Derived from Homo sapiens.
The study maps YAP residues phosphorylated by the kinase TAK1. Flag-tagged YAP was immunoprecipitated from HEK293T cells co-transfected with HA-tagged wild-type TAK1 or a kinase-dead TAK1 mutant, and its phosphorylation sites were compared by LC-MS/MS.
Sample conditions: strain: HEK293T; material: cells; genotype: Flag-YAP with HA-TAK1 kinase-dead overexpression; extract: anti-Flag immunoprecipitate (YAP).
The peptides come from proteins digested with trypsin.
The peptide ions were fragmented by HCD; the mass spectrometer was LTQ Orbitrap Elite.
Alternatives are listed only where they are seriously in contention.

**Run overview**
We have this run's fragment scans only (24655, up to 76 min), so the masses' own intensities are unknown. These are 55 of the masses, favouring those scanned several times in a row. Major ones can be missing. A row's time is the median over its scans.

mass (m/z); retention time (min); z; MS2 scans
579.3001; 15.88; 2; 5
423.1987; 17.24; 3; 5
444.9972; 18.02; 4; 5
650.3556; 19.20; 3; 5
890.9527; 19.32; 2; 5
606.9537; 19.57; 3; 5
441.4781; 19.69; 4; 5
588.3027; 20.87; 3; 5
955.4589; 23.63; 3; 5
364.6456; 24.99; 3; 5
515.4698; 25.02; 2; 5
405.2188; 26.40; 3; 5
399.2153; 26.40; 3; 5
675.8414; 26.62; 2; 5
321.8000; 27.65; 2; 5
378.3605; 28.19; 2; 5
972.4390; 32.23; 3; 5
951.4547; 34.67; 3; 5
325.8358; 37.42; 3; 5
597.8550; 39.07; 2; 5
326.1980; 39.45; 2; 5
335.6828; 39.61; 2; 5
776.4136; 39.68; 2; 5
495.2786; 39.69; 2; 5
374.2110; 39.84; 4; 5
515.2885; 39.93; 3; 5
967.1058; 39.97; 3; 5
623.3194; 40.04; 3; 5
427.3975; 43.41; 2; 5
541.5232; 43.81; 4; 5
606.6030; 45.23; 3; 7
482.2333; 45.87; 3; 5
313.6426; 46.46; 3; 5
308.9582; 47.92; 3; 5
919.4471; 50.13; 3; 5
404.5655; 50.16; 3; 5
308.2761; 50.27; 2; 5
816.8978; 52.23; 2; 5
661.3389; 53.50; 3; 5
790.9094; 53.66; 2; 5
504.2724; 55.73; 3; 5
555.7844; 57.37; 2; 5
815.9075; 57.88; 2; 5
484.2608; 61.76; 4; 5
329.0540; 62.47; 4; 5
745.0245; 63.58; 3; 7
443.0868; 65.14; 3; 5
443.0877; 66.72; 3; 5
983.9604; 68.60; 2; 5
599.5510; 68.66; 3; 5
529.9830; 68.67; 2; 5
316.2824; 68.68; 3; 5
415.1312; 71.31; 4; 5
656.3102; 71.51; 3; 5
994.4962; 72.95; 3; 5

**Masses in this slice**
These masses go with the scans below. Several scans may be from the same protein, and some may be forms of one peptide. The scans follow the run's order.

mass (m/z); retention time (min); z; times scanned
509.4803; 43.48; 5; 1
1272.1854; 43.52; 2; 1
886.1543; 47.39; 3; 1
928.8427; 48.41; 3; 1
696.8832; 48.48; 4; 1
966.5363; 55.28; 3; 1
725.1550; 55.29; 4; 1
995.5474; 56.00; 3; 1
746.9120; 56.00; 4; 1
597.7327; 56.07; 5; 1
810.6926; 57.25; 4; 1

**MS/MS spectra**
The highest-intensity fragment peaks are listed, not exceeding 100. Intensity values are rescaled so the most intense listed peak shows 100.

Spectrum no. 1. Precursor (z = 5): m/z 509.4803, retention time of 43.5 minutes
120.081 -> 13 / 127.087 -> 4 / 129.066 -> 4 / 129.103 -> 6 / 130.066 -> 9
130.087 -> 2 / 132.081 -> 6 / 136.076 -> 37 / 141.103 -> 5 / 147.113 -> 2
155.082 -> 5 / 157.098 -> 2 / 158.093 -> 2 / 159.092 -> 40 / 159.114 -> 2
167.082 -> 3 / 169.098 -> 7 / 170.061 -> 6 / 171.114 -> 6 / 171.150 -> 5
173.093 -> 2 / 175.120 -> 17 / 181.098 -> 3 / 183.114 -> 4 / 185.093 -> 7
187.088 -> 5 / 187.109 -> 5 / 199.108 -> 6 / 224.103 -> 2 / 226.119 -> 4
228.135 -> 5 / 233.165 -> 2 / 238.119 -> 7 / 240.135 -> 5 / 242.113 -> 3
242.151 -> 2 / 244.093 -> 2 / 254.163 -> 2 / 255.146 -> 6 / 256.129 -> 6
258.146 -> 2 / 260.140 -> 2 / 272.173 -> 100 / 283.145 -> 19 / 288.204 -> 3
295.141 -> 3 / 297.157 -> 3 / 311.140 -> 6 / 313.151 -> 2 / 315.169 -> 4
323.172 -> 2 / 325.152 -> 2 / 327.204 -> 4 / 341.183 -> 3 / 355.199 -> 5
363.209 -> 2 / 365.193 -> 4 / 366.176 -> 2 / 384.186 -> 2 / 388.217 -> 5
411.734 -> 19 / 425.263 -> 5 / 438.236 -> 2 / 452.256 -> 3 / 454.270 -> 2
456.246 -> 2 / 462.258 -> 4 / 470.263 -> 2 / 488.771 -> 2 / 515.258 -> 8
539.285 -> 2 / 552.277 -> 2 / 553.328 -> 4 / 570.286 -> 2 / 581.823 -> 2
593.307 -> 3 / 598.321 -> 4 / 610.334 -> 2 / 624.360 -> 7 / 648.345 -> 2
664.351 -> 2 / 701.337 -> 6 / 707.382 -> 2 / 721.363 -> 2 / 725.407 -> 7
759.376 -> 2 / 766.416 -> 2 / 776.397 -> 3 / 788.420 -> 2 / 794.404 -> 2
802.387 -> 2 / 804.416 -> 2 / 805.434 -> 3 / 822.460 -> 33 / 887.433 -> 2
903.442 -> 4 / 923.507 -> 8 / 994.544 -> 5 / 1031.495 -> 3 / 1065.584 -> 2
Proposed sequence: GAVSPGTLTPTGVVSGPAATPTAQHLR
Confidence: firm, 99%
What each peak is: y1 = 175.120, y2 = 288.204, y3 = 425.263, y4 = 553.328, y5 = 624.360, y6 = 725.407, y6 2+ = 363.209, y7 = 822.460, y7 2+ = 411.734, y8 = 923.507, y8 2+ = 462.258, y9 = 994.544, y10 = 1065.584, y11 2+ = 581.823, y11 3+ = 388.217, y12 2+ = 610.334, b2 = 129.066, b3 = 228.135, b4 = 315.169, b7 = 570.286, y1-NH3 = 158.093, y7-NH3 = 805.434, y9-H2O 2+ = 488.771, b4-H2O = 297.157, b7-H2O = 552.277, b9-H2O = 766.416, int SPG-H2O = 224.103, int GPA = 226.119, int PGT-H2O = 238.119, int PAA = 240.135, int SPG = 242.113, int PGT = 256.129, int AVS = 258.146, int SGPA = 313.151, int VSPG = 341.183, int AVSP = 355.199, int PAATP = 438.236, int PTGVV = 454.270, int PGTLT = 470.263, int PAATPT = 539.285, int PTAQHL = 648.345

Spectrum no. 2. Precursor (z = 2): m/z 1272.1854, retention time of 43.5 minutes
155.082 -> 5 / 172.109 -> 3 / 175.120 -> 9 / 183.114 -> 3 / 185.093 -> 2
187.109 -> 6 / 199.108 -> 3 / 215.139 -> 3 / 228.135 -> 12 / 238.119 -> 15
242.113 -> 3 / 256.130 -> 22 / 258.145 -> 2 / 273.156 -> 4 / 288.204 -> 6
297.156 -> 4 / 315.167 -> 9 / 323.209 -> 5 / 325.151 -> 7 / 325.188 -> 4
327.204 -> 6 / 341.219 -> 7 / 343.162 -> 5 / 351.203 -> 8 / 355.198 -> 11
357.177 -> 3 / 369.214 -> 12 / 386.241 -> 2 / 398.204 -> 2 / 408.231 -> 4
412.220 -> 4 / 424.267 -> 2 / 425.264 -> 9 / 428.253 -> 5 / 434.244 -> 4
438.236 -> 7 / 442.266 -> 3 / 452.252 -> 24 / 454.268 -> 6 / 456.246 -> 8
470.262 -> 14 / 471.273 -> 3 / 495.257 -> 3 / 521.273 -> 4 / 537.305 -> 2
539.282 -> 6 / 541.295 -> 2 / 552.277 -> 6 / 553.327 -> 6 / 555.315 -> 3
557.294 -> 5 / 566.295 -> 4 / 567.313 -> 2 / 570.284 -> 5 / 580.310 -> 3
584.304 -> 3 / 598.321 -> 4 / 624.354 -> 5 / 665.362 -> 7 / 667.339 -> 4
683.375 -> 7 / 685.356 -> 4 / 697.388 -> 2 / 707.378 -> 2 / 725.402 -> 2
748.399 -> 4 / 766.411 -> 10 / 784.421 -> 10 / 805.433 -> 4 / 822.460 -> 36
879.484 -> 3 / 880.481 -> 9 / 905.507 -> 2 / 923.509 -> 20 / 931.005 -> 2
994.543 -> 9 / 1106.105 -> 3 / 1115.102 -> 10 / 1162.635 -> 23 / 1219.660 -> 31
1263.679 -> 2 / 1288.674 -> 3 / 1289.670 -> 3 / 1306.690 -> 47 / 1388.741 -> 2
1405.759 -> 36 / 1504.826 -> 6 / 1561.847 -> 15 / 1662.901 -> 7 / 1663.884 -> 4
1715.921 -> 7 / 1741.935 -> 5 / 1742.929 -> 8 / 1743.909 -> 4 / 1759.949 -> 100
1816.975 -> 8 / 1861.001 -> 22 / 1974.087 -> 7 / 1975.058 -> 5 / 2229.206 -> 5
The same neutral mass as scan 1, at another charge and at about the same time. Shared peaks include scan 1's y2, y3, y4, y5, y6, y7, y8 and y9.
Proposed sequence: GAVSPGTLTPTGVVSGPAATPTAQHLR
Confidence: firm, 99%
What each peak is: y1 = 175.120, y2 = 288.204, y3 = 425.264, y4 = 553.327, y5 = 624.354, y6 = 725.402, y7 = 822.460, y8 = 923.509, y9 = 994.543, y11 = 1162.635, y12 = 1219.660, y13 = 1306.690, y14 = 1405.759, y15 = 1504.826, y16 = 1561.847, y17 = 1662.901, y18 = 1759.949, y18 2+ = 880.481, y19 = 1861.001, y19 2+ = 931.005, y20 = 1974.087, y23 = 2229.206, y23 2+ = 1115.102, b3 = 228.135, b4 = 315.167, b5 = 412.220, b7 = 570.284, b8 = 683.375, b9 = 784.421, y7-NH3 = 805.433, y8-H2O = 905.507, y13-H2O = 1288.674, y13-NH3 = 1289.670, y14-NH3 = 1388.741, y18-H2O = 1741.935, y18-NH3 = 1742.929, y23-H2O 2+ = 1106.105, b4-H2O = 297.156, b7-H2O = 552.277, b8-H2O = 665.362, b9-H2O = 766.411, precursor-NH3 2+ = 1263.679, int PG = 155.082, int SP = 185.093, int VS = 187.109, int TP = 199.108, int TL = 215.139, int PGT-H2O = 238.119, int SPG = 242.113, int PGT = 256.130, int AVS = 258.145, int SPGT = 343.162, int AVSP = 355.198, int TPTG = 357.177, int PGTL = 369.214, int PTAQ = 398.204, int PAATP = 438.236, int PTGVV = 454.268, int PGTLT = 470.262, int PAATPT = 539.282, int PTGVVS = 541.295, int PGTLTP = 567.313

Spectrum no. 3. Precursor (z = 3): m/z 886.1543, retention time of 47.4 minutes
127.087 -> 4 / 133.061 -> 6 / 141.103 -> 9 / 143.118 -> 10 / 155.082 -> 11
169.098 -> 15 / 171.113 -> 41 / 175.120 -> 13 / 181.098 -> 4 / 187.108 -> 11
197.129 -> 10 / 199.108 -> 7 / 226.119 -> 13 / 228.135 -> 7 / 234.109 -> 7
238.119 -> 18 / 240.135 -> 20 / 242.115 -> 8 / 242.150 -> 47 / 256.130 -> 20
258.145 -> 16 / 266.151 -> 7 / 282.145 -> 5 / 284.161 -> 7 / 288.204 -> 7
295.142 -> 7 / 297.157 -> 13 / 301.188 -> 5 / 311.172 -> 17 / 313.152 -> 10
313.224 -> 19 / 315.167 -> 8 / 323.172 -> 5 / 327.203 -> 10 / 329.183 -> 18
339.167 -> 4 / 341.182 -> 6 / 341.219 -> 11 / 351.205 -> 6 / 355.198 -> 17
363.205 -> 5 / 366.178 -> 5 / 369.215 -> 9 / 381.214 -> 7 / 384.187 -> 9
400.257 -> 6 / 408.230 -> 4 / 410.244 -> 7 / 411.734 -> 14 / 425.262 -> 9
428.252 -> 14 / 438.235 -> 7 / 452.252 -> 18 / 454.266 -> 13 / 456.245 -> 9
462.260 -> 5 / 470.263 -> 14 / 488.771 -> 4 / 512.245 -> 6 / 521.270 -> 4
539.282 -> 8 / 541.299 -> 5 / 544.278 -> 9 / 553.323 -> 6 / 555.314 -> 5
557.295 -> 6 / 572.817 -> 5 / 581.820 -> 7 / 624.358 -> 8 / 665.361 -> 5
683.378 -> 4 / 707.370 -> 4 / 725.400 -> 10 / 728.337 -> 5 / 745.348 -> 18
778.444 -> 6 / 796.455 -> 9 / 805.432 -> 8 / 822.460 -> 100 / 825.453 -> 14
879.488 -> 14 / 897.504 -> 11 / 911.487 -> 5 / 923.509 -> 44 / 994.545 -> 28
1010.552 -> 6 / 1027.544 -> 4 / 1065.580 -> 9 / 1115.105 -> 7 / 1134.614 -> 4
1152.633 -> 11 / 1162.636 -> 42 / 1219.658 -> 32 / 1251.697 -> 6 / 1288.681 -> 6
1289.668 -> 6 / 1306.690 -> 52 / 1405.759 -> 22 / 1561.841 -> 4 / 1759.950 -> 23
Relative to scan 1, the neutral mass is about 113.08 Da heavier. The peaks in common include that scan's y6, y6 2+, y7, y7 2+, y8, y8 2+, y10 and y11 2+. Shifted by that mass: scan 1's b3 to 341.219 (b4 here), b4 to 428.252 (b5 here), b7 to 683.378 (b8 here).
Proposed sequence: LGAVSPGTLTPTGVVSGPAATPTAQHLR
Confidence: firm, 99%
What each peak is: y1 = 175.120, y2 = 288.204, y3 = 425.262, y4 = 553.323, y5 = 624.358, y6 = 725.400, y6 2+ = 363.205, y7 = 822.460, y7 2+ = 411.734, y8 = 923.509, y8 2+ = 462.260, y10 = 1065.580, y11 = 1162.636, y11 2+ = 581.820, y12 = 1219.658, y13 = 1306.690, y14 = 1405.759, y16 = 1561.841, y18 = 1759.950, y23 2+ = 1115.105, b2 = 171.113, b3 = 242.150, b4 = 341.219, b5 = 428.252, b8 = 683.378, b9 = 796.455, b10 = 897.504, b13 = 1152.633, b14 = 1251.697, y7-NH3 = 805.432, y9-H2O 2+ = 488.771, y11-H2O 2+ = 572.817, y13-H2O = 1288.681, y13-NH3 = 1289.668, b5-H2O = 410.244, b8-H2O = 665.361, b9-H2O = 778.444, b10-H2O = 879.488, b13-H2O = 1134.614, a2 = 143.118, a4 = 313.224, a5 = 400.257, int PG-CO = 127.087, int PA-CO = 141.103, int PG = 155.082, int PA = 169.098, int TP-H2O = 181.098, int VS = 187.108, int TP = 199.108, int GPA = 226.119, int GAV = 228.135, int PGT-H2O = 238.119, int PAA = 240.135, int SPG = 242.115, int PGT = 256.130, int AVS = 258.145, int VSP-H2O = 266.151, int VSP = 284.161, int GPAA = 297.157, int SGPA = 313.152, int GAVS = 315.167, int VSPG = 341.182, int AVSP = 355.198, int PGTL = 369.215, int PAATP = 438.235, int PTGVV = 454.266, int PGTLT = 470.263, int PAATPT = 539.282, int PTGVVS = 541.299

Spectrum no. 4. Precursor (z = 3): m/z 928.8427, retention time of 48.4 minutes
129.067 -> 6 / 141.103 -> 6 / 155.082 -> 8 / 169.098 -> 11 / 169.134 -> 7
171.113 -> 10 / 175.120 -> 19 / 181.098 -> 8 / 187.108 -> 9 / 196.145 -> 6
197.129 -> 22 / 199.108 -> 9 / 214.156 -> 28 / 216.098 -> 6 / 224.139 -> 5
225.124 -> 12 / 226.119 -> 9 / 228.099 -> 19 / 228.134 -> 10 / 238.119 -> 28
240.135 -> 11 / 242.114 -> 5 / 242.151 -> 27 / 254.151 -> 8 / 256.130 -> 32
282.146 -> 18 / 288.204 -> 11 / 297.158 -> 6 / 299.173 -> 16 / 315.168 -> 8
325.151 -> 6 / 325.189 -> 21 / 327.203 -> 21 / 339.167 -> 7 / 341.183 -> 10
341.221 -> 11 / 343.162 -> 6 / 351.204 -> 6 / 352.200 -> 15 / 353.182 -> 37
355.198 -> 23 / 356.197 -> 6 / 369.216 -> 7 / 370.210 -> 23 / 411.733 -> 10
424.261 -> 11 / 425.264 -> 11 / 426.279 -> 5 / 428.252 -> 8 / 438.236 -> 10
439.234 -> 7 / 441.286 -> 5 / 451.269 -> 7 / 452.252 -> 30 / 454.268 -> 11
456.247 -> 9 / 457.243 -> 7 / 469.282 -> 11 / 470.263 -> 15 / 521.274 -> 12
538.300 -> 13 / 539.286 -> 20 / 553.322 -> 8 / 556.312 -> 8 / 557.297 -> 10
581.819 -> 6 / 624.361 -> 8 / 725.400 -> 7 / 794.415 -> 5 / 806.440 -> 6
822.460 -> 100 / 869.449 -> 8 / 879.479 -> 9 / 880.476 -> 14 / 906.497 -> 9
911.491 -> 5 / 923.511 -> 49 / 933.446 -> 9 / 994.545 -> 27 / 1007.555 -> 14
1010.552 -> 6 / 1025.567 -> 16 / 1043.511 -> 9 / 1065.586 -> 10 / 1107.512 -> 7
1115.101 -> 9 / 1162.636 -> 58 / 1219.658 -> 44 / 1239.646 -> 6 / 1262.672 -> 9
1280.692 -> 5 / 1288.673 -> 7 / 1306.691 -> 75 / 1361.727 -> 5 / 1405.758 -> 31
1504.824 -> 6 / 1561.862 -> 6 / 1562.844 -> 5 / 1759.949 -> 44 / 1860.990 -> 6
Compared with scan 3, the neutral mass is about 128.07 Da heavier. The peaks in common include that scan's y11, y11 2+, y12, y13, y14, y16, y18 and y23 2+. Moved by the same mass: scan 3's b2 to 299.173 (b3 here), b3 to 370.210 (b4 here), b4 to 469.282 (b5 here), b5 to 556.312 (b6 here), b10 to 1025.567 (b11 here).
Proposed sequence: QLGAVSPGTLTPTGVVSGPAATPTAQHLR
Confidence: firm, 99%
What each peak is: y1 = 175.120, y2 = 288.204, y3 = 425.264, y4 = 553.322, y5 = 624.361, y6 = 725.400, y7 = 822.460, y7 2+ = 411.733, y8 = 923.511, y9 = 994.545, y10 = 1065.586, y11 = 1162.636, y11 2+ = 581.819, y12 = 1219.658, y13 = 1306.691, y14 = 1405.758, y15 = 1504.824, y16 = 1561.862, y18 = 1759.949, y18 2+ = 880.476, y19 = 1860.990, y23 2+ = 1115.101, b2 = 242.151, b3 = 299.173, b4 = 370.210, b5 = 469.282, b6 = 556.312, b11 = 1025.567, b14 = 1280.692, y13-H2O = 1288.673, b2-H2O = 224.139, b2-NH3 = 225.124, b3-NH3 = 282.146, b4-H2O = 352.200, b4-NH3 = 353.182, b5-H2O = 451.269, b5-NH3 = 452.252, b6-H2O = 538.300, b6-NH3 = 539.286, b9-NH3 = 794.415, b11-H2O = 1007.555, b14-H2O = 1262.672, a2 = 214.156, a5 = 441.286, int GA = 129.067, int PA-CO = 141.103, int PG = 155.082, int PA = 169.098, int LG = 171.113, int TP-H2O = 181.098, int VS = 187.108, int TP = 199.108, int GPA = 226.119, int GAV = 228.134, int PGT-H2O = 238.119, int PAA = 240.135, int SPG = 242.114, int PGT = 256.130, int GPAA = 297.158, int GAVS = 315.168, int VSPG = 341.183, int LGAV = 341.221, int SPGT = 343.162, int AVSP = 355.198, int PGTL = 369.216, int PAATP = 438.236, int PTGVV = 454.268, int PGTLT = 470.263

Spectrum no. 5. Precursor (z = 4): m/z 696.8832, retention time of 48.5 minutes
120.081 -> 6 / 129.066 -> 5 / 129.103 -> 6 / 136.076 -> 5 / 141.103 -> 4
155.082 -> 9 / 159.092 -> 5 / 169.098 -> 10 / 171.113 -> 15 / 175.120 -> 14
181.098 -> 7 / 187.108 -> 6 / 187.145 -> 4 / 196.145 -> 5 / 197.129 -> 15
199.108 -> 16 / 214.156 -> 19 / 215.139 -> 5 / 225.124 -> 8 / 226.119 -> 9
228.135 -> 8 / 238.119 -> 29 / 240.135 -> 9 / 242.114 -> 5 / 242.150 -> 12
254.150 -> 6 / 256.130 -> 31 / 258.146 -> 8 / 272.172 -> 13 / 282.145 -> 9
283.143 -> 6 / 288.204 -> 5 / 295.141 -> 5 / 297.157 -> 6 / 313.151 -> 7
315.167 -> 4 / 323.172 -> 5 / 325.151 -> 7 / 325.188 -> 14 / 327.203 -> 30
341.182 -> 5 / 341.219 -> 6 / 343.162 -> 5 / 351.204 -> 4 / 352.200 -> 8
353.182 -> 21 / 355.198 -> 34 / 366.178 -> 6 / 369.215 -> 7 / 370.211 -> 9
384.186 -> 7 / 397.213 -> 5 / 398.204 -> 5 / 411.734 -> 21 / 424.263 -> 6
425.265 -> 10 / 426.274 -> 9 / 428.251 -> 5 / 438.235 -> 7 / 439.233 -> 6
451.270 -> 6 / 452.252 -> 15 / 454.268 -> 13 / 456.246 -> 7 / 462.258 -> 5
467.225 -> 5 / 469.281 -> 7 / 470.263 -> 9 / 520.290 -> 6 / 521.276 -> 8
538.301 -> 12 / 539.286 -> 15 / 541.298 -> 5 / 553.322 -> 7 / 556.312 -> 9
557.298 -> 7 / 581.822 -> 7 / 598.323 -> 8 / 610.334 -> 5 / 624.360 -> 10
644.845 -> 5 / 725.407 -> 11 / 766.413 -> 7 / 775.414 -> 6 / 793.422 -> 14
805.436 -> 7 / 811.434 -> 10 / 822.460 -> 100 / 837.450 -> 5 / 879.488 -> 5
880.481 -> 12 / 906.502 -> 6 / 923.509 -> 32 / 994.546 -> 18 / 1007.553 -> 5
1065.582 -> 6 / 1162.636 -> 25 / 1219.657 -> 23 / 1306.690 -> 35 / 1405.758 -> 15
The same neutral mass as scan 4, in a different charge state and at about the same time. The peaks in common include that scan's y9, y10, y11, y11 2+, y12, y13, y14 and y18 2+.
Proposed sequence: QLGAVSPGTLTPTGVVSGPAATPTAQHLR
Confidence: firm, 99%
What each peak is: y1 = 175.120, y2 = 288.204, y3 = 425.265, y4 = 553.322, y5 = 624.360, y6 = 725.407, y7 = 822.460, y7 2+ = 411.734, y8 = 923.509, y8 2+ = 462.258, y9 = 994.546, y10 = 1065.582, y11 = 1162.636, y11 2+ = 581.822, y12 = 1219.657, y12 2+ = 610.334, y13 = 1306.690, y14 = 1405.758, y18 2+ = 880.481, b2 = 242.150, b4 = 370.211, b5 = 469.281, b6 = 556.312, b9 = 811.434, y7-NH3 = 805.436, y13-H2O 2+ = 644.845, b2-NH3 = 225.124, b3-NH3 = 282.145, b4-H2O = 352.200, b4-NH3 = 353.182, b5-H2O = 451.270, b5-NH3 = 452.252, b6-H2O = 538.301, b6-NH3 = 539.286, b9-H2O = 793.422, b10-H2O = 906.502, b11-H2O = 1007.553, a2 = 214.156, int GA = 129.066, int PA-CO = 141.103, int PG = 155.082, int PA = 169.098, int LG = 171.113, int TP-H2O = 181.098, int VS = 187.108, int TL-CO = 187.145, int TL-H2O = 197.129, int TP = 199.108, int TL = 215.139, int GPA = 226.119, int GAV = 228.135, int PGT-H2O = 238.119, int PAA = 240.135, int SPG = 242.114, int PGT = 256.130, int AVS = 258.146, int GPAA = 297.157, int SGPA = 313.151, int GAVS = 315.167, int VSPG = 341.182, int LGAV = 341.219, int SPGT = 343.162, int AVSP = 355.198, int PGTL = 369.215, int PTAQ = 398.204, int PAATP = 438.235, int PTGVV = 454.268, int PGTLT = 470.263, int PTGVVS = 541.298

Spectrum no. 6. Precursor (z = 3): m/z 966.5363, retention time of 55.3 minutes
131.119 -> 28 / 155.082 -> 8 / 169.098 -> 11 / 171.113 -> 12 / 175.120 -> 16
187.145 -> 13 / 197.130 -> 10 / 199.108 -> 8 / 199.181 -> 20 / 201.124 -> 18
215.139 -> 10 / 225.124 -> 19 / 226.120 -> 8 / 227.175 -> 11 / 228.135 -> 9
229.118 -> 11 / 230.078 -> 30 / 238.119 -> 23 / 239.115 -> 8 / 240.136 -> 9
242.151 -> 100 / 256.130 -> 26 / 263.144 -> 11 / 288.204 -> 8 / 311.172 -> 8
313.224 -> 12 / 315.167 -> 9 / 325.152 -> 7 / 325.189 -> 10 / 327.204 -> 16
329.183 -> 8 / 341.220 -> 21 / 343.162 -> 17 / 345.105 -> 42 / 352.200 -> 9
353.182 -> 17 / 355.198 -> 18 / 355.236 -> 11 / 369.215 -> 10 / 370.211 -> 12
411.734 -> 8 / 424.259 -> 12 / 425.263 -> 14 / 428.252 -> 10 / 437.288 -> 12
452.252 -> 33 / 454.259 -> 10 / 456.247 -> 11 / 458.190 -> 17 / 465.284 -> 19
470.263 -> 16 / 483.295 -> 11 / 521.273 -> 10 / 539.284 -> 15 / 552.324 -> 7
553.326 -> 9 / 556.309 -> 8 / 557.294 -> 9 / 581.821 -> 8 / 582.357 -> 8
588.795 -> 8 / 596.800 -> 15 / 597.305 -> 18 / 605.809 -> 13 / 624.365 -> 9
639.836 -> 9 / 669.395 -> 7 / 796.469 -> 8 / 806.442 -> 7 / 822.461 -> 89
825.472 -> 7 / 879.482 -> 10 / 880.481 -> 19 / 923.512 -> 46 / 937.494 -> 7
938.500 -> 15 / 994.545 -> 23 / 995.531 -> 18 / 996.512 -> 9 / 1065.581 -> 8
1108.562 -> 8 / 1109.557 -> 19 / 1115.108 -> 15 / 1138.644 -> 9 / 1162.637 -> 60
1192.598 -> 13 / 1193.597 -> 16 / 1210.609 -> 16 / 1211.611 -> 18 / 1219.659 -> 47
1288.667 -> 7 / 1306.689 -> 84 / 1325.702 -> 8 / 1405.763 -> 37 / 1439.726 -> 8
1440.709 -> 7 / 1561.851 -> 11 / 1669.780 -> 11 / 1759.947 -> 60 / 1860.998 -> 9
Against scan 4, this peptide measures about 113.08 Da heavier. Shared peaks include scan 4's y12, y13, y14, y16, y18, y18 2+, y19 and y23 2+. Moved by the same mass: that scan's b2 to 355.236 (b3 here), b4 to 483.295 (b5 here), b5 to 582.357 (b6 here), b6 to 669.395 (b7 here), b11 to 1138.644 (b12 here).
Proposed sequence: LQLGAVSPGTLTPTGVVSGPAATPTAQHLR
Confidence: firm, 99%
What each peak is: y1 = 175.120, y2 = 288.204, y3 = 425.263, y4 = 553.326, y5 = 624.365, y7 = 822.461, y7 2+ = 411.734, y8 = 923.512, y9 = 994.545, y10 = 1065.581, y11 = 1162.637, y11 2+ = 581.821, y12 = 1219.659, y13 = 1306.689, y14 = 1405.763, y16 = 1561.851, y18 = 1759.947, y18 2+ = 880.481, y19 = 1860.998, y23 2+ = 1115.108, b2 = 242.151, b3 = 355.236, b5 = 483.295, b6 = 582.357, b7 = 669.395, b12 = 1138.644, b2-NH3 = 225.124, b5-H2O = 465.284, b9-NH3 = 806.442, int PG = 155.082, int PA = 169.098, int LG = 171.113, int TL-CO = 187.145, int TL-H2O = 197.130, int TP = 199.108, int TL = 215.139, int GPA = 226.120, int GAV = 228.135, int PGT-H2O = 238.119, int PAA = 240.136, int PGT = 256.130, int GAVS = 315.167, int LGAV = 341.220, int SPGT = 343.162, int AVSP = 355.198, int PGTL = 369.215, int QLGA = 370.211, int PGTLT = 470.263, int PAATPT = 539.284

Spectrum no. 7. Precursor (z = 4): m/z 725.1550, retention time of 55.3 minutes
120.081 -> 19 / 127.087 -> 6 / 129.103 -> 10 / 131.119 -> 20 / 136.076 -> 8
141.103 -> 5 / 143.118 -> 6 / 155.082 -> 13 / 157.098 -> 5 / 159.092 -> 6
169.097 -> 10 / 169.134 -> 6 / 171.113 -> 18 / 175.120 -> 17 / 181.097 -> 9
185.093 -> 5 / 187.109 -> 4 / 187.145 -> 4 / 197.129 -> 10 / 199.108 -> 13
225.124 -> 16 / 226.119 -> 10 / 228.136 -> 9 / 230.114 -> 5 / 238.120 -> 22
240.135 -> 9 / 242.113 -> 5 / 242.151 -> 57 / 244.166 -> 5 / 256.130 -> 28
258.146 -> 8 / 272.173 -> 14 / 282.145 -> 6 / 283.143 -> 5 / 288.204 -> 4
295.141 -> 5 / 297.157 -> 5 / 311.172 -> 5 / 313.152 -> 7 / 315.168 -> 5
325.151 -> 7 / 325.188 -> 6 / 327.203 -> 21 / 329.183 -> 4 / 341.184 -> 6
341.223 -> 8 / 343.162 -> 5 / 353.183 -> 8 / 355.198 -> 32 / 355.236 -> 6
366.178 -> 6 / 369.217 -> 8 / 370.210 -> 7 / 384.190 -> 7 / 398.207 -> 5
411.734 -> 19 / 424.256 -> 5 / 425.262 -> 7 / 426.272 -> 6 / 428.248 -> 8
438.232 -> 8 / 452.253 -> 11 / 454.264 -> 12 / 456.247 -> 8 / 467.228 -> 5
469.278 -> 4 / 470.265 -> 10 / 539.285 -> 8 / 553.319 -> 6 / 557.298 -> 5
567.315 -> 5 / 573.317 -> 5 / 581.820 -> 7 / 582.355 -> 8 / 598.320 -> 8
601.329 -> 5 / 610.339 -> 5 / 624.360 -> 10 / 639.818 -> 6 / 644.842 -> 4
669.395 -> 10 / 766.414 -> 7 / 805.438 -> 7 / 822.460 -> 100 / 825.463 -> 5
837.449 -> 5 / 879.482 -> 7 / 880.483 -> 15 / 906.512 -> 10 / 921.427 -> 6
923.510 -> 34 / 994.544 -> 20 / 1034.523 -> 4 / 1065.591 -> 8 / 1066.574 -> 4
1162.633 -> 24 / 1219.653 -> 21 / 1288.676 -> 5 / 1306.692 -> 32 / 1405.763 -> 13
The same neutral mass as scan 6, in a different charge state and at about the same time. The peaks in common include that scan's y9, y10, y11, y11 2+, y12, y13, y14 and y18 2+.
Proposed sequence: LQLGAVSPGTLTPTGVVSGPAATPTAQHLR
Confidence: firm, 99%
What each peak is: y1 = 175.120, y2 = 288.204, y3 = 425.262, y4 = 553.319, y5 = 624.360, y7 = 822.460, y7 2+ = 411.734, y8 = 923.510, y9 = 994.544, y10 = 1065.591, y11 = 1162.633, y11 2+ = 581.820, y12 = 1219.653, y12 2+ = 610.339, y13 = 1306.692, y14 = 1405.763, y18 2+ = 880.483, y22 2+ = 1066.574, b2 = 242.151, b3 = 355.236, b6 = 582.355, b7 = 669.395, y7-NH3 = 805.438, y11-NH3 2+ = 573.317, y12-H2O 2+ = 601.329, y13-H2O = 1288.676, y13-H2O 2+ = 644.842, b2-NH3 = 225.124, b10-H2O = 906.512, int PG-CO = 127.087, int GV-CO = 129.103, int PA-CO = 141.103, int LG-CO = 143.118, int PG = 155.082, int GV = 157.098, int PA = 169.097, int LG = 171.113, int TP-H2O = 181.097, int SP = 185.093, int VS = 187.109, int TP = 199.108, int GPA = 226.119, int GAV = 228.136, int PGT-H2O = 238.120, int PAA = 240.135, int SPG = 242.113, int PGT = 256.130, int AVS = 258.146, int GPAA = 297.157, int SGPA = 313.152, int GAVS = 315.168, int VSPG = 341.184, int SPGT = 343.162, int AVSP = 355.198, int PGTL = 369.217, int QLGA = 370.210, int PTAQ = 398.207, int PTGVV = 454.264, int PGTLT = 470.265, int PAATPT = 539.285, int PGTLTP = 567.315

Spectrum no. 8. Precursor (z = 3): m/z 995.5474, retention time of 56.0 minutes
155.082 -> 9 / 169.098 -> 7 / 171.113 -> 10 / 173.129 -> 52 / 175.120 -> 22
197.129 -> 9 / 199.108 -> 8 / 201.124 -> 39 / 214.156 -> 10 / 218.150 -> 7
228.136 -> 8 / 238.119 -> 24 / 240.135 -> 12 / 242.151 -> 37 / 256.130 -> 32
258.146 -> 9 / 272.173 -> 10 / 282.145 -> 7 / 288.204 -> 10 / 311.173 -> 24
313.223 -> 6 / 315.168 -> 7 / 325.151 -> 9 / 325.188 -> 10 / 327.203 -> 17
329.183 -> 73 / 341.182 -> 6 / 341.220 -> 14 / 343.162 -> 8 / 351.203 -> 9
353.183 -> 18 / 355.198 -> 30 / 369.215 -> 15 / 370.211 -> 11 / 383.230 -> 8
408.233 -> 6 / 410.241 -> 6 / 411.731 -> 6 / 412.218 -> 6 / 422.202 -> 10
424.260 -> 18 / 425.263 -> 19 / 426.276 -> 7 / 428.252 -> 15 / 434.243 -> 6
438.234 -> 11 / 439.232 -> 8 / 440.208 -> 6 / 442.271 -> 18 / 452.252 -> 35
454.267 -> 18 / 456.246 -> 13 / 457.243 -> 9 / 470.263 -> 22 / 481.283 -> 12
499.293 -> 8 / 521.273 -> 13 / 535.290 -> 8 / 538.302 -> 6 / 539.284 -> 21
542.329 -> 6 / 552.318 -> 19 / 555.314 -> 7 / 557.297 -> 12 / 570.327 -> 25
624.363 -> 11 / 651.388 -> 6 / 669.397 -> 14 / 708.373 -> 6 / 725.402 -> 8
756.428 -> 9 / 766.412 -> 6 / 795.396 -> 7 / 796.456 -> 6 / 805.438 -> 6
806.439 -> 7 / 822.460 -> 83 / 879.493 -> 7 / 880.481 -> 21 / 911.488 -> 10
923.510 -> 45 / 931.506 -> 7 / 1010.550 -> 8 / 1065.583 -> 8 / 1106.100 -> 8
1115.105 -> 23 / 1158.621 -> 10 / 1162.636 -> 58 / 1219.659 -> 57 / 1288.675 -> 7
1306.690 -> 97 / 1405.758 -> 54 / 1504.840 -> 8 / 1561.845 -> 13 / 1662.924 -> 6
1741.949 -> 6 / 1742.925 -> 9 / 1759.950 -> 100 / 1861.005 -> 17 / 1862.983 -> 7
Against scan 7, the neutral mass is about 87.03 Da heavier. The peaks in common include scan 7's y7 2+, y8, y10, y11, y12, y13, y14 and y18 2+. Shifted by that mass: that scan's b2 to 329.183 (b3 here), b3 to 442.271 (b4 here), b6 to 669.397 (b7 here), b7 to 756.428 (b8 here).
Proposed sequence: SLQLGAVSPGTLTPTGVVSGPAATPTAQHLR
Confidence: firm, 99%
What each peak is: y1 = 175.120, y2 = 288.204, y3 = 425.263, y5 = 624.363, y6 = 725.402, y7 = 822.460, y7 2+ = 411.731, y8 = 923.510, y10 = 1065.583, y11 = 1162.636, y12 = 1219.659, y13 = 1306.690, y14 = 1405.758, y15 = 1504.840, y16 = 1561.845, y18 = 1759.950, y18 2+ = 880.481, y19 = 1861.005, y23 2+ = 1115.105, y24 2+ = 1158.621, b2 = 201.124, b3 = 329.183, b4 = 442.271, b5 = 499.293, b6 = 570.327, b7 = 669.397, b8 = 756.428, y3-NH3 = 408.233, y7-NH3 = 805.438, y13-H2O = 1288.675, y18-H2O = 1741.949, y18-NH3 = 1742.925, y23-H2O 2+ = 1106.100, b3-H2O = 311.173, b4-H2O = 424.260, b5-H2O = 481.283, b6-H2O = 552.318, b7-H2O = 651.388, a2 = 173.129, a6 = 542.329, int PG = 155.082, int PA = 169.098, int LG = 171.113, int TP = 199.108, int LQ-CO = 214.156, int GAV = 228.136, int PGT-H2O = 238.119, int PAA = 240.135, int LQ = 242.151, int PGT = 256.130, int AVS = 258.146, int GAVS = 315.168, int VSPG = 341.182, int LGAV = 341.220, int SPGT = 343.162, int AVSP = 355.198, int PGTL = 369.215, int QLGA = 370.211, int PAATP = 438.234, int PTGVV = 454.267, int PGTLT = 470.263, int PAATPT = 539.284

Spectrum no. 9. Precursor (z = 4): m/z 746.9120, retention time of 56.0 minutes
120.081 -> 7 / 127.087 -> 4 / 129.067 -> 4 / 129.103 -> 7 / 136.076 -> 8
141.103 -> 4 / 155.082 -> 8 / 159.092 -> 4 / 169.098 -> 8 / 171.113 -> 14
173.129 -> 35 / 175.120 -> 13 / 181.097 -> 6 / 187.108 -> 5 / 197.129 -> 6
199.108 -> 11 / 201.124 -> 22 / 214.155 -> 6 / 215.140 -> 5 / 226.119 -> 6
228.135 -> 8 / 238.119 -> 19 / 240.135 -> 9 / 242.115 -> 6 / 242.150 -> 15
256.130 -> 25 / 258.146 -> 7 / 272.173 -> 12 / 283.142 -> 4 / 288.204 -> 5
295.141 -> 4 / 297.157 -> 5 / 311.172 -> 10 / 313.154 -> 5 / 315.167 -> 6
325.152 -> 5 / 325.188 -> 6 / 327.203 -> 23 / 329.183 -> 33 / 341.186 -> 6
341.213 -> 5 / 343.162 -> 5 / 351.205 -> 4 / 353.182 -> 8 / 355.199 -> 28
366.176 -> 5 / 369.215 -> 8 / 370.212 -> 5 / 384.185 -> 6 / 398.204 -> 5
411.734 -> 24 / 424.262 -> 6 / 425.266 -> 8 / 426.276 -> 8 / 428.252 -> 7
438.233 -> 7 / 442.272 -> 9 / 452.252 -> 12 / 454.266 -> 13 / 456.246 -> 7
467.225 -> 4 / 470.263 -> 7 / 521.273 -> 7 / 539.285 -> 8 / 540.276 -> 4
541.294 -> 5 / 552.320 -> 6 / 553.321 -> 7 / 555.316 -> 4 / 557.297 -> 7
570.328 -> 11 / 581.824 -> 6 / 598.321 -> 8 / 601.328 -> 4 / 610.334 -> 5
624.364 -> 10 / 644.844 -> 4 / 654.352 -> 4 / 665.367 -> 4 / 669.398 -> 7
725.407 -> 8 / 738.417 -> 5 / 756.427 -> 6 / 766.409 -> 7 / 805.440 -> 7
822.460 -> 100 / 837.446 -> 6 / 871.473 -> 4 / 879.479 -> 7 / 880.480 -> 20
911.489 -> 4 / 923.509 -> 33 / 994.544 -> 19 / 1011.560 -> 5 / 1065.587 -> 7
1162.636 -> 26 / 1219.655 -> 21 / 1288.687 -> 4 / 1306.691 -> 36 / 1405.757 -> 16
The same neutral mass as scan 8, in a different charge state and at about the same time. The peaks in common include that scan's y7 2+, y8, y10, y11, y12, y13, y14 and y18 2+.
Proposed sequence: SLQLGAVSPGTLTPTGVVSGPAATPTAQHLR
Confidence: firm, 99%
What each peak is: y1 = 175.120, y2 = 288.204, y3 = 425.266, y4 = 553.321, y5 = 624.364, y6 = 725.407, y7 = 822.460, y7 2+ = 411.734, y8 = 923.509, y9 = 994.544, y10 = 1065.587, y11 = 1162.636, y11 2+ = 581.824, y12 = 1219.655, y12 2+ = 610.334, y13 = 1306.691, y14 = 1405.757, y18 2+ = 880.480, b2 = 201.124, b3 = 329.183, b4 = 442.272, b6 = 570.328, b7 = 669.398, b8 = 756.427, b11 = 1011.560, y7-NH3 = 805.440, y12-H2O 2+ = 601.328, y13-H2O = 1288.687, y13-H2O 2+ = 644.844, y18-H2O 2+ = 871.473, b3-H2O = 311.172, b4-H2O = 424.262, b6-H2O = 552.320, b8-H2O = 738.417, a2 = 173.129, int PG-CO = 127.087, int GA = 129.067, int PA-CO = 141.103, int PG = 155.082, int PA = 169.098, int LG = 171.113, int TP-H2O = 181.097, int VS = 187.108, int TL-H2O = 197.129, int TP = 199.108, int LQ-CO = 214.155, int TL = 215.140, int GPA = 226.119, int GAV = 228.135, int PGT-H2O = 238.119, int PAA = 240.135, int SPG = 242.115, int LQ = 242.150, int PGT = 256.130, int AVS = 258.146, int GPAA = 297.157, int SGPA = 313.154, int GAVS = 315.167, int VSPG = 341.186, int SPGT = 343.162, int AVSP = 355.199, int PGTL = 369.215, int QLGA = 370.212, int PTAQ = 398.204, int PAATP = 438.233, int PTGVV = 454.266, int PGTLT = 470.263, int PAATPT = 539.285

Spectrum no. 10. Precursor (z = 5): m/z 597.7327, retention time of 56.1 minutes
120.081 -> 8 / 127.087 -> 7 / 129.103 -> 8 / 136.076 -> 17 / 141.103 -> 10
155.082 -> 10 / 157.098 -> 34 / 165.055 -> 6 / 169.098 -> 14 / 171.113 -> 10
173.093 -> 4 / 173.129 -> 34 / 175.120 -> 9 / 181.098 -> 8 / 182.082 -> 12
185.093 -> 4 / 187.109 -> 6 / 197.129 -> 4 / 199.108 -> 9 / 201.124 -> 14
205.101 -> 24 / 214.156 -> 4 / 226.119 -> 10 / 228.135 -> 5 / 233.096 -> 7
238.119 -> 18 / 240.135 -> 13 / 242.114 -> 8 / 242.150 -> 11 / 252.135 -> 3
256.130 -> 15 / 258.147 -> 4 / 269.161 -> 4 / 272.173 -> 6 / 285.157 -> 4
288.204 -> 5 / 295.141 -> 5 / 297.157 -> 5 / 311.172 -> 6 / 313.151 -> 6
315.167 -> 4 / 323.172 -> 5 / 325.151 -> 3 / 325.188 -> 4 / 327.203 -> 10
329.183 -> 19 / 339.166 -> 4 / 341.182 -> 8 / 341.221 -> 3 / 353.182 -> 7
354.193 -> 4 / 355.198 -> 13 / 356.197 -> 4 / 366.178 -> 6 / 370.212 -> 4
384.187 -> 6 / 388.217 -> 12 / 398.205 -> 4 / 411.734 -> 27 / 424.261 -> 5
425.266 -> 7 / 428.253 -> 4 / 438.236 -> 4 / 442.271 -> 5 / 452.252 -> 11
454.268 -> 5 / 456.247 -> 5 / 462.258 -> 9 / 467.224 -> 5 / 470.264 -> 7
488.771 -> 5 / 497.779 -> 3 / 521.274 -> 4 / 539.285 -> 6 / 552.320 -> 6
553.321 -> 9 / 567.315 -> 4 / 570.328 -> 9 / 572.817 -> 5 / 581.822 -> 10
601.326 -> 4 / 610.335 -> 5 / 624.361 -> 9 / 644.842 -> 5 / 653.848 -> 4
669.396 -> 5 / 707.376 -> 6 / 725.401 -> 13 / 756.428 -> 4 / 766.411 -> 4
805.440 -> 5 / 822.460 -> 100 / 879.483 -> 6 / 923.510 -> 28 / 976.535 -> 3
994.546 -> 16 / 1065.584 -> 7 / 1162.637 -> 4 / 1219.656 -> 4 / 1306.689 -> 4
The same neutral mass as scan 8, in a different charge state and at about the same time. Shared peaks include scan 8's y6, y7, y7 2+, y8, y10, y11, y12 and y13.
Proposed sequence: SLQLGAVSPGTLTPTGVVSGPAATPTAQHLR
Confidence: firm, 99%
What each peak is: y1 = 175.120, y2 = 288.204, y3 = 425.266, y4 = 553.321, y5 = 624.361, y6 = 725.401, y7 = 822.460, y7 2+ = 411.734, y8 = 923.510, y8 2+ = 462.258, y9 = 994.546, y9 2+ = 497.779, y10 = 1065.584, y11 = 1162.637, y11 2+ = 581.822, y11 3+ = 388.217, y12 = 1219.656, y12 2+ = 610.335, y13 = 1306.689, y13 2+ = 653.848, b2 = 201.124, b3 = 329.183, b4 = 442.271, b6 = 570.328, b7 = 669.396, b8 = 756.428, y7-NH3 = 805.440, y9-H2O = 976.535, y9-H2O 2+ = 488.771, y11-H2O 2+ = 572.817, y12-H2O 2+ = 601.326, y13-H2O 2+ = 644.842, b3-H2O = 311.172, b4-H2O = 424.261, b6-H2O = 552.320, a2 = 173.129, int PG-CO = 127.087, int GV-CO = 129.103, int PA-CO = 141.103, int PG = 155.082, int GV = 157.098, int PA = 169.098, int LG = 171.113, int AT = 173.093, int TP-H2O = 181.098, int SP = 185.093, int VS = 187.109, int TP = 199.108, int LQ-CO = 214.156, int GPA = 226.119, int GAV = 228.135, int PGT-H2O = 238.119, int PAA = 240.135, int SPG = 242.114, int LQ = 242.150, int PGT = 256.130, int AVS = 258.147, int GPAA = 297.157, int SGPA = 313.151, int GAVS = 315.167, int VSPG = 341.182, int LGAV = 341.221, int AVSP = 355.198, int QLGA = 370.212, int PTAQ = 398.205, int PAATP = 438.236, int PTGVV = 454.268, int PGTLT = 470.264, int PAATPT = 539.285, int PGTLTP = 567.315

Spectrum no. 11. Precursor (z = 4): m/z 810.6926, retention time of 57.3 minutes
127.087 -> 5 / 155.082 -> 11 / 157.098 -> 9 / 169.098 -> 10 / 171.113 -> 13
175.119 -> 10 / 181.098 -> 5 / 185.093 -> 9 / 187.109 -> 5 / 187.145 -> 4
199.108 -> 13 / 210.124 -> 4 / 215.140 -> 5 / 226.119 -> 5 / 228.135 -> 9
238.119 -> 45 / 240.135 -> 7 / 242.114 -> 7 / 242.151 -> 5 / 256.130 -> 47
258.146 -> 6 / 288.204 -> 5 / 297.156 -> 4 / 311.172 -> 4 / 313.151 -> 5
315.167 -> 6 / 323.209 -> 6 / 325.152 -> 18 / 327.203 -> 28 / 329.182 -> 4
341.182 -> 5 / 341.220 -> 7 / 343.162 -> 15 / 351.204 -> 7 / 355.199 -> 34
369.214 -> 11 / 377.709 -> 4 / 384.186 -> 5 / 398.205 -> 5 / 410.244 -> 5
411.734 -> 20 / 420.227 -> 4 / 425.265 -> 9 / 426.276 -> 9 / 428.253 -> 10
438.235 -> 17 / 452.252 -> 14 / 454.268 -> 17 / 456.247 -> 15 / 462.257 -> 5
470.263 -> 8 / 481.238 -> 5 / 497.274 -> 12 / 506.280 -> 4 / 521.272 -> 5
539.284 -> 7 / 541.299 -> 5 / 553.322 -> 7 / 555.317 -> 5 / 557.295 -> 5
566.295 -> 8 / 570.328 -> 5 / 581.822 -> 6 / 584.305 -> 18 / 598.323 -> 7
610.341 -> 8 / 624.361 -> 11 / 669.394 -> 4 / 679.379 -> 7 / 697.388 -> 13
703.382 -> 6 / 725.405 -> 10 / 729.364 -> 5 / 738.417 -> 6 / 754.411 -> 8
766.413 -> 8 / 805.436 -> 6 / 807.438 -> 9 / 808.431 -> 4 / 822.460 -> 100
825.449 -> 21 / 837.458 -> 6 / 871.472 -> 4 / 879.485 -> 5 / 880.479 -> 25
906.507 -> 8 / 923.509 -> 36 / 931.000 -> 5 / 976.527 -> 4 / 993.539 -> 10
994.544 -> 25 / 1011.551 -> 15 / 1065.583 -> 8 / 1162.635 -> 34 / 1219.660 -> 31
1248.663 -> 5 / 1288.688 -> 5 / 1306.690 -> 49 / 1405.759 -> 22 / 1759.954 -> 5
Relative to scan 10, the neutral mass is about 255.11 Da heavier. Shared peaks include that scan's y8, y8 2+, y9, y10, y11, y11 2+, y12 and y13. Shifted by that mass: scan 10's b2 to 456.247 (b5 here), b3 to 584.305 (b6 here), b4 to 697.388 (b7 here), b6 to 825.449 (b9 here), b8 to 1011.551 (b11 here).
Proposed sequence: SPASLQLGAVSPGTLTPTGVVSGPAATPTAQHLR
Confidence: firm, 99%
What each peak is: y1 = 175.119, y2 = 288.204, y3 = 425.265, y4 = 553.322, y5 = 624.361, y6 = 725.405, y7 = 822.460, y7 2+ = 411.734, y8 = 923.509, y8 2+ = 462.257, y9 = 994.544, y10 = 1065.583, y11 = 1162.635, y11 2+ = 581.822, y12 = 1219.660, y13 = 1306.690, y14 = 1405.759, y14 2+ = 703.382, y18 = 1759.954, y18 2+ = 880.479, y19 2+ = 931.000, b2 = 185.093, b3 = 256.130, b4 = 343.162, b5 = 456.247, b6 = 584.305, b7 = 697.388, b8 = 754.411, b9 = 825.449, b11 = 1011.551, y7-NH3 = 805.436, y9-H2O = 976.527, y13-H2O = 1288.688, y18-H2O 2+ = 871.472, b3-H2O = 238.119, b4-H2O = 325.152, b5-H2O = 438.235, b6-H2O = 566.295, b7-H2O = 679.379, b9-H2O = 807.438, b10-H2O = 906.507, b11-H2O = 993.539, b14-H2O = 1248.663, a2 = 157.098, a3 = 228.135, a4 = 315.167, a5 = 428.253, a7 = 669.394, int PG-CO = 127.087, int PG = 155.082, int PA = 169.098, int LG = 171.113, int TP-H2O = 181.098, int VS = 187.109, int TL-CO = 187.145, int TP = 199.108, int TL = 215.140, int GPA = 226.119, int PAA = 240.135, int SPG = 242.114, int LQ = 242.151, int AVS = 258.146, int GPAA = 297.156, int SLQ-H2O = 311.172, int SGPA = 313.151, int SLQ = 329.182, int VSPG = 341.182, int LGAV = 341.220, int AVSP = 355.199, int PASL = 369.214, int PTAQ = 398.205, int PTGVV = 454.268, int PGTLT = 470.263, int PASLQ = 497.274, int PAATPT = 539.284, int PTGVVS = 541.299

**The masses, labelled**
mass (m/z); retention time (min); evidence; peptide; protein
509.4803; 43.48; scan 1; GAVSPGTLTPTGVVSGPAATPTAQHLR; YAP1
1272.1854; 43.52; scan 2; GAVSPGTLTPTGVVSGPAATPTAQHLR; YAP1
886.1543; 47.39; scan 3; LGAVSPGTLTPTGVVSGPAATPTAQHLR; YAP1
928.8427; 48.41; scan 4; QLGAVSPGTLTPTGVVSGPAATPTAQHLR; YAP1
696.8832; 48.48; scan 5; QLGAVSPGTLTPTGVVSGPAATPTAQHLR; YAP1
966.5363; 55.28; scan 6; LQLGAVSPGTLTPTGVVSGPAATPTAQHLR; YAP1
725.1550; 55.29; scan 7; LQLGAVSPGTLTPTGVVSGPAATPTAQHLR; YAP1
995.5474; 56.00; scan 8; SLQLGAVSPGTLTPTGVVSGPAATPTAQHLR; YAP1
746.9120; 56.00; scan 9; SLQLGAVSPGTLTPTGVVSGPAATPTAQHLR; YAP1
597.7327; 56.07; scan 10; SLQLGAVSPGTLTPTGVVSGPAATPTAQHLR; YAP1
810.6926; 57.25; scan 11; SPASLQLGAVSPGTLTPTGVVSGPAATPTAQHLR; YAP1

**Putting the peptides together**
- Scans 1, 2, 3, 4, 5, 6, 7, 8, 9, 10 and 11: 6 peptides of Transcriptional coactivator YAP1 (YAP1, P46937). These scans cover residues 128-161 of its 504 residues.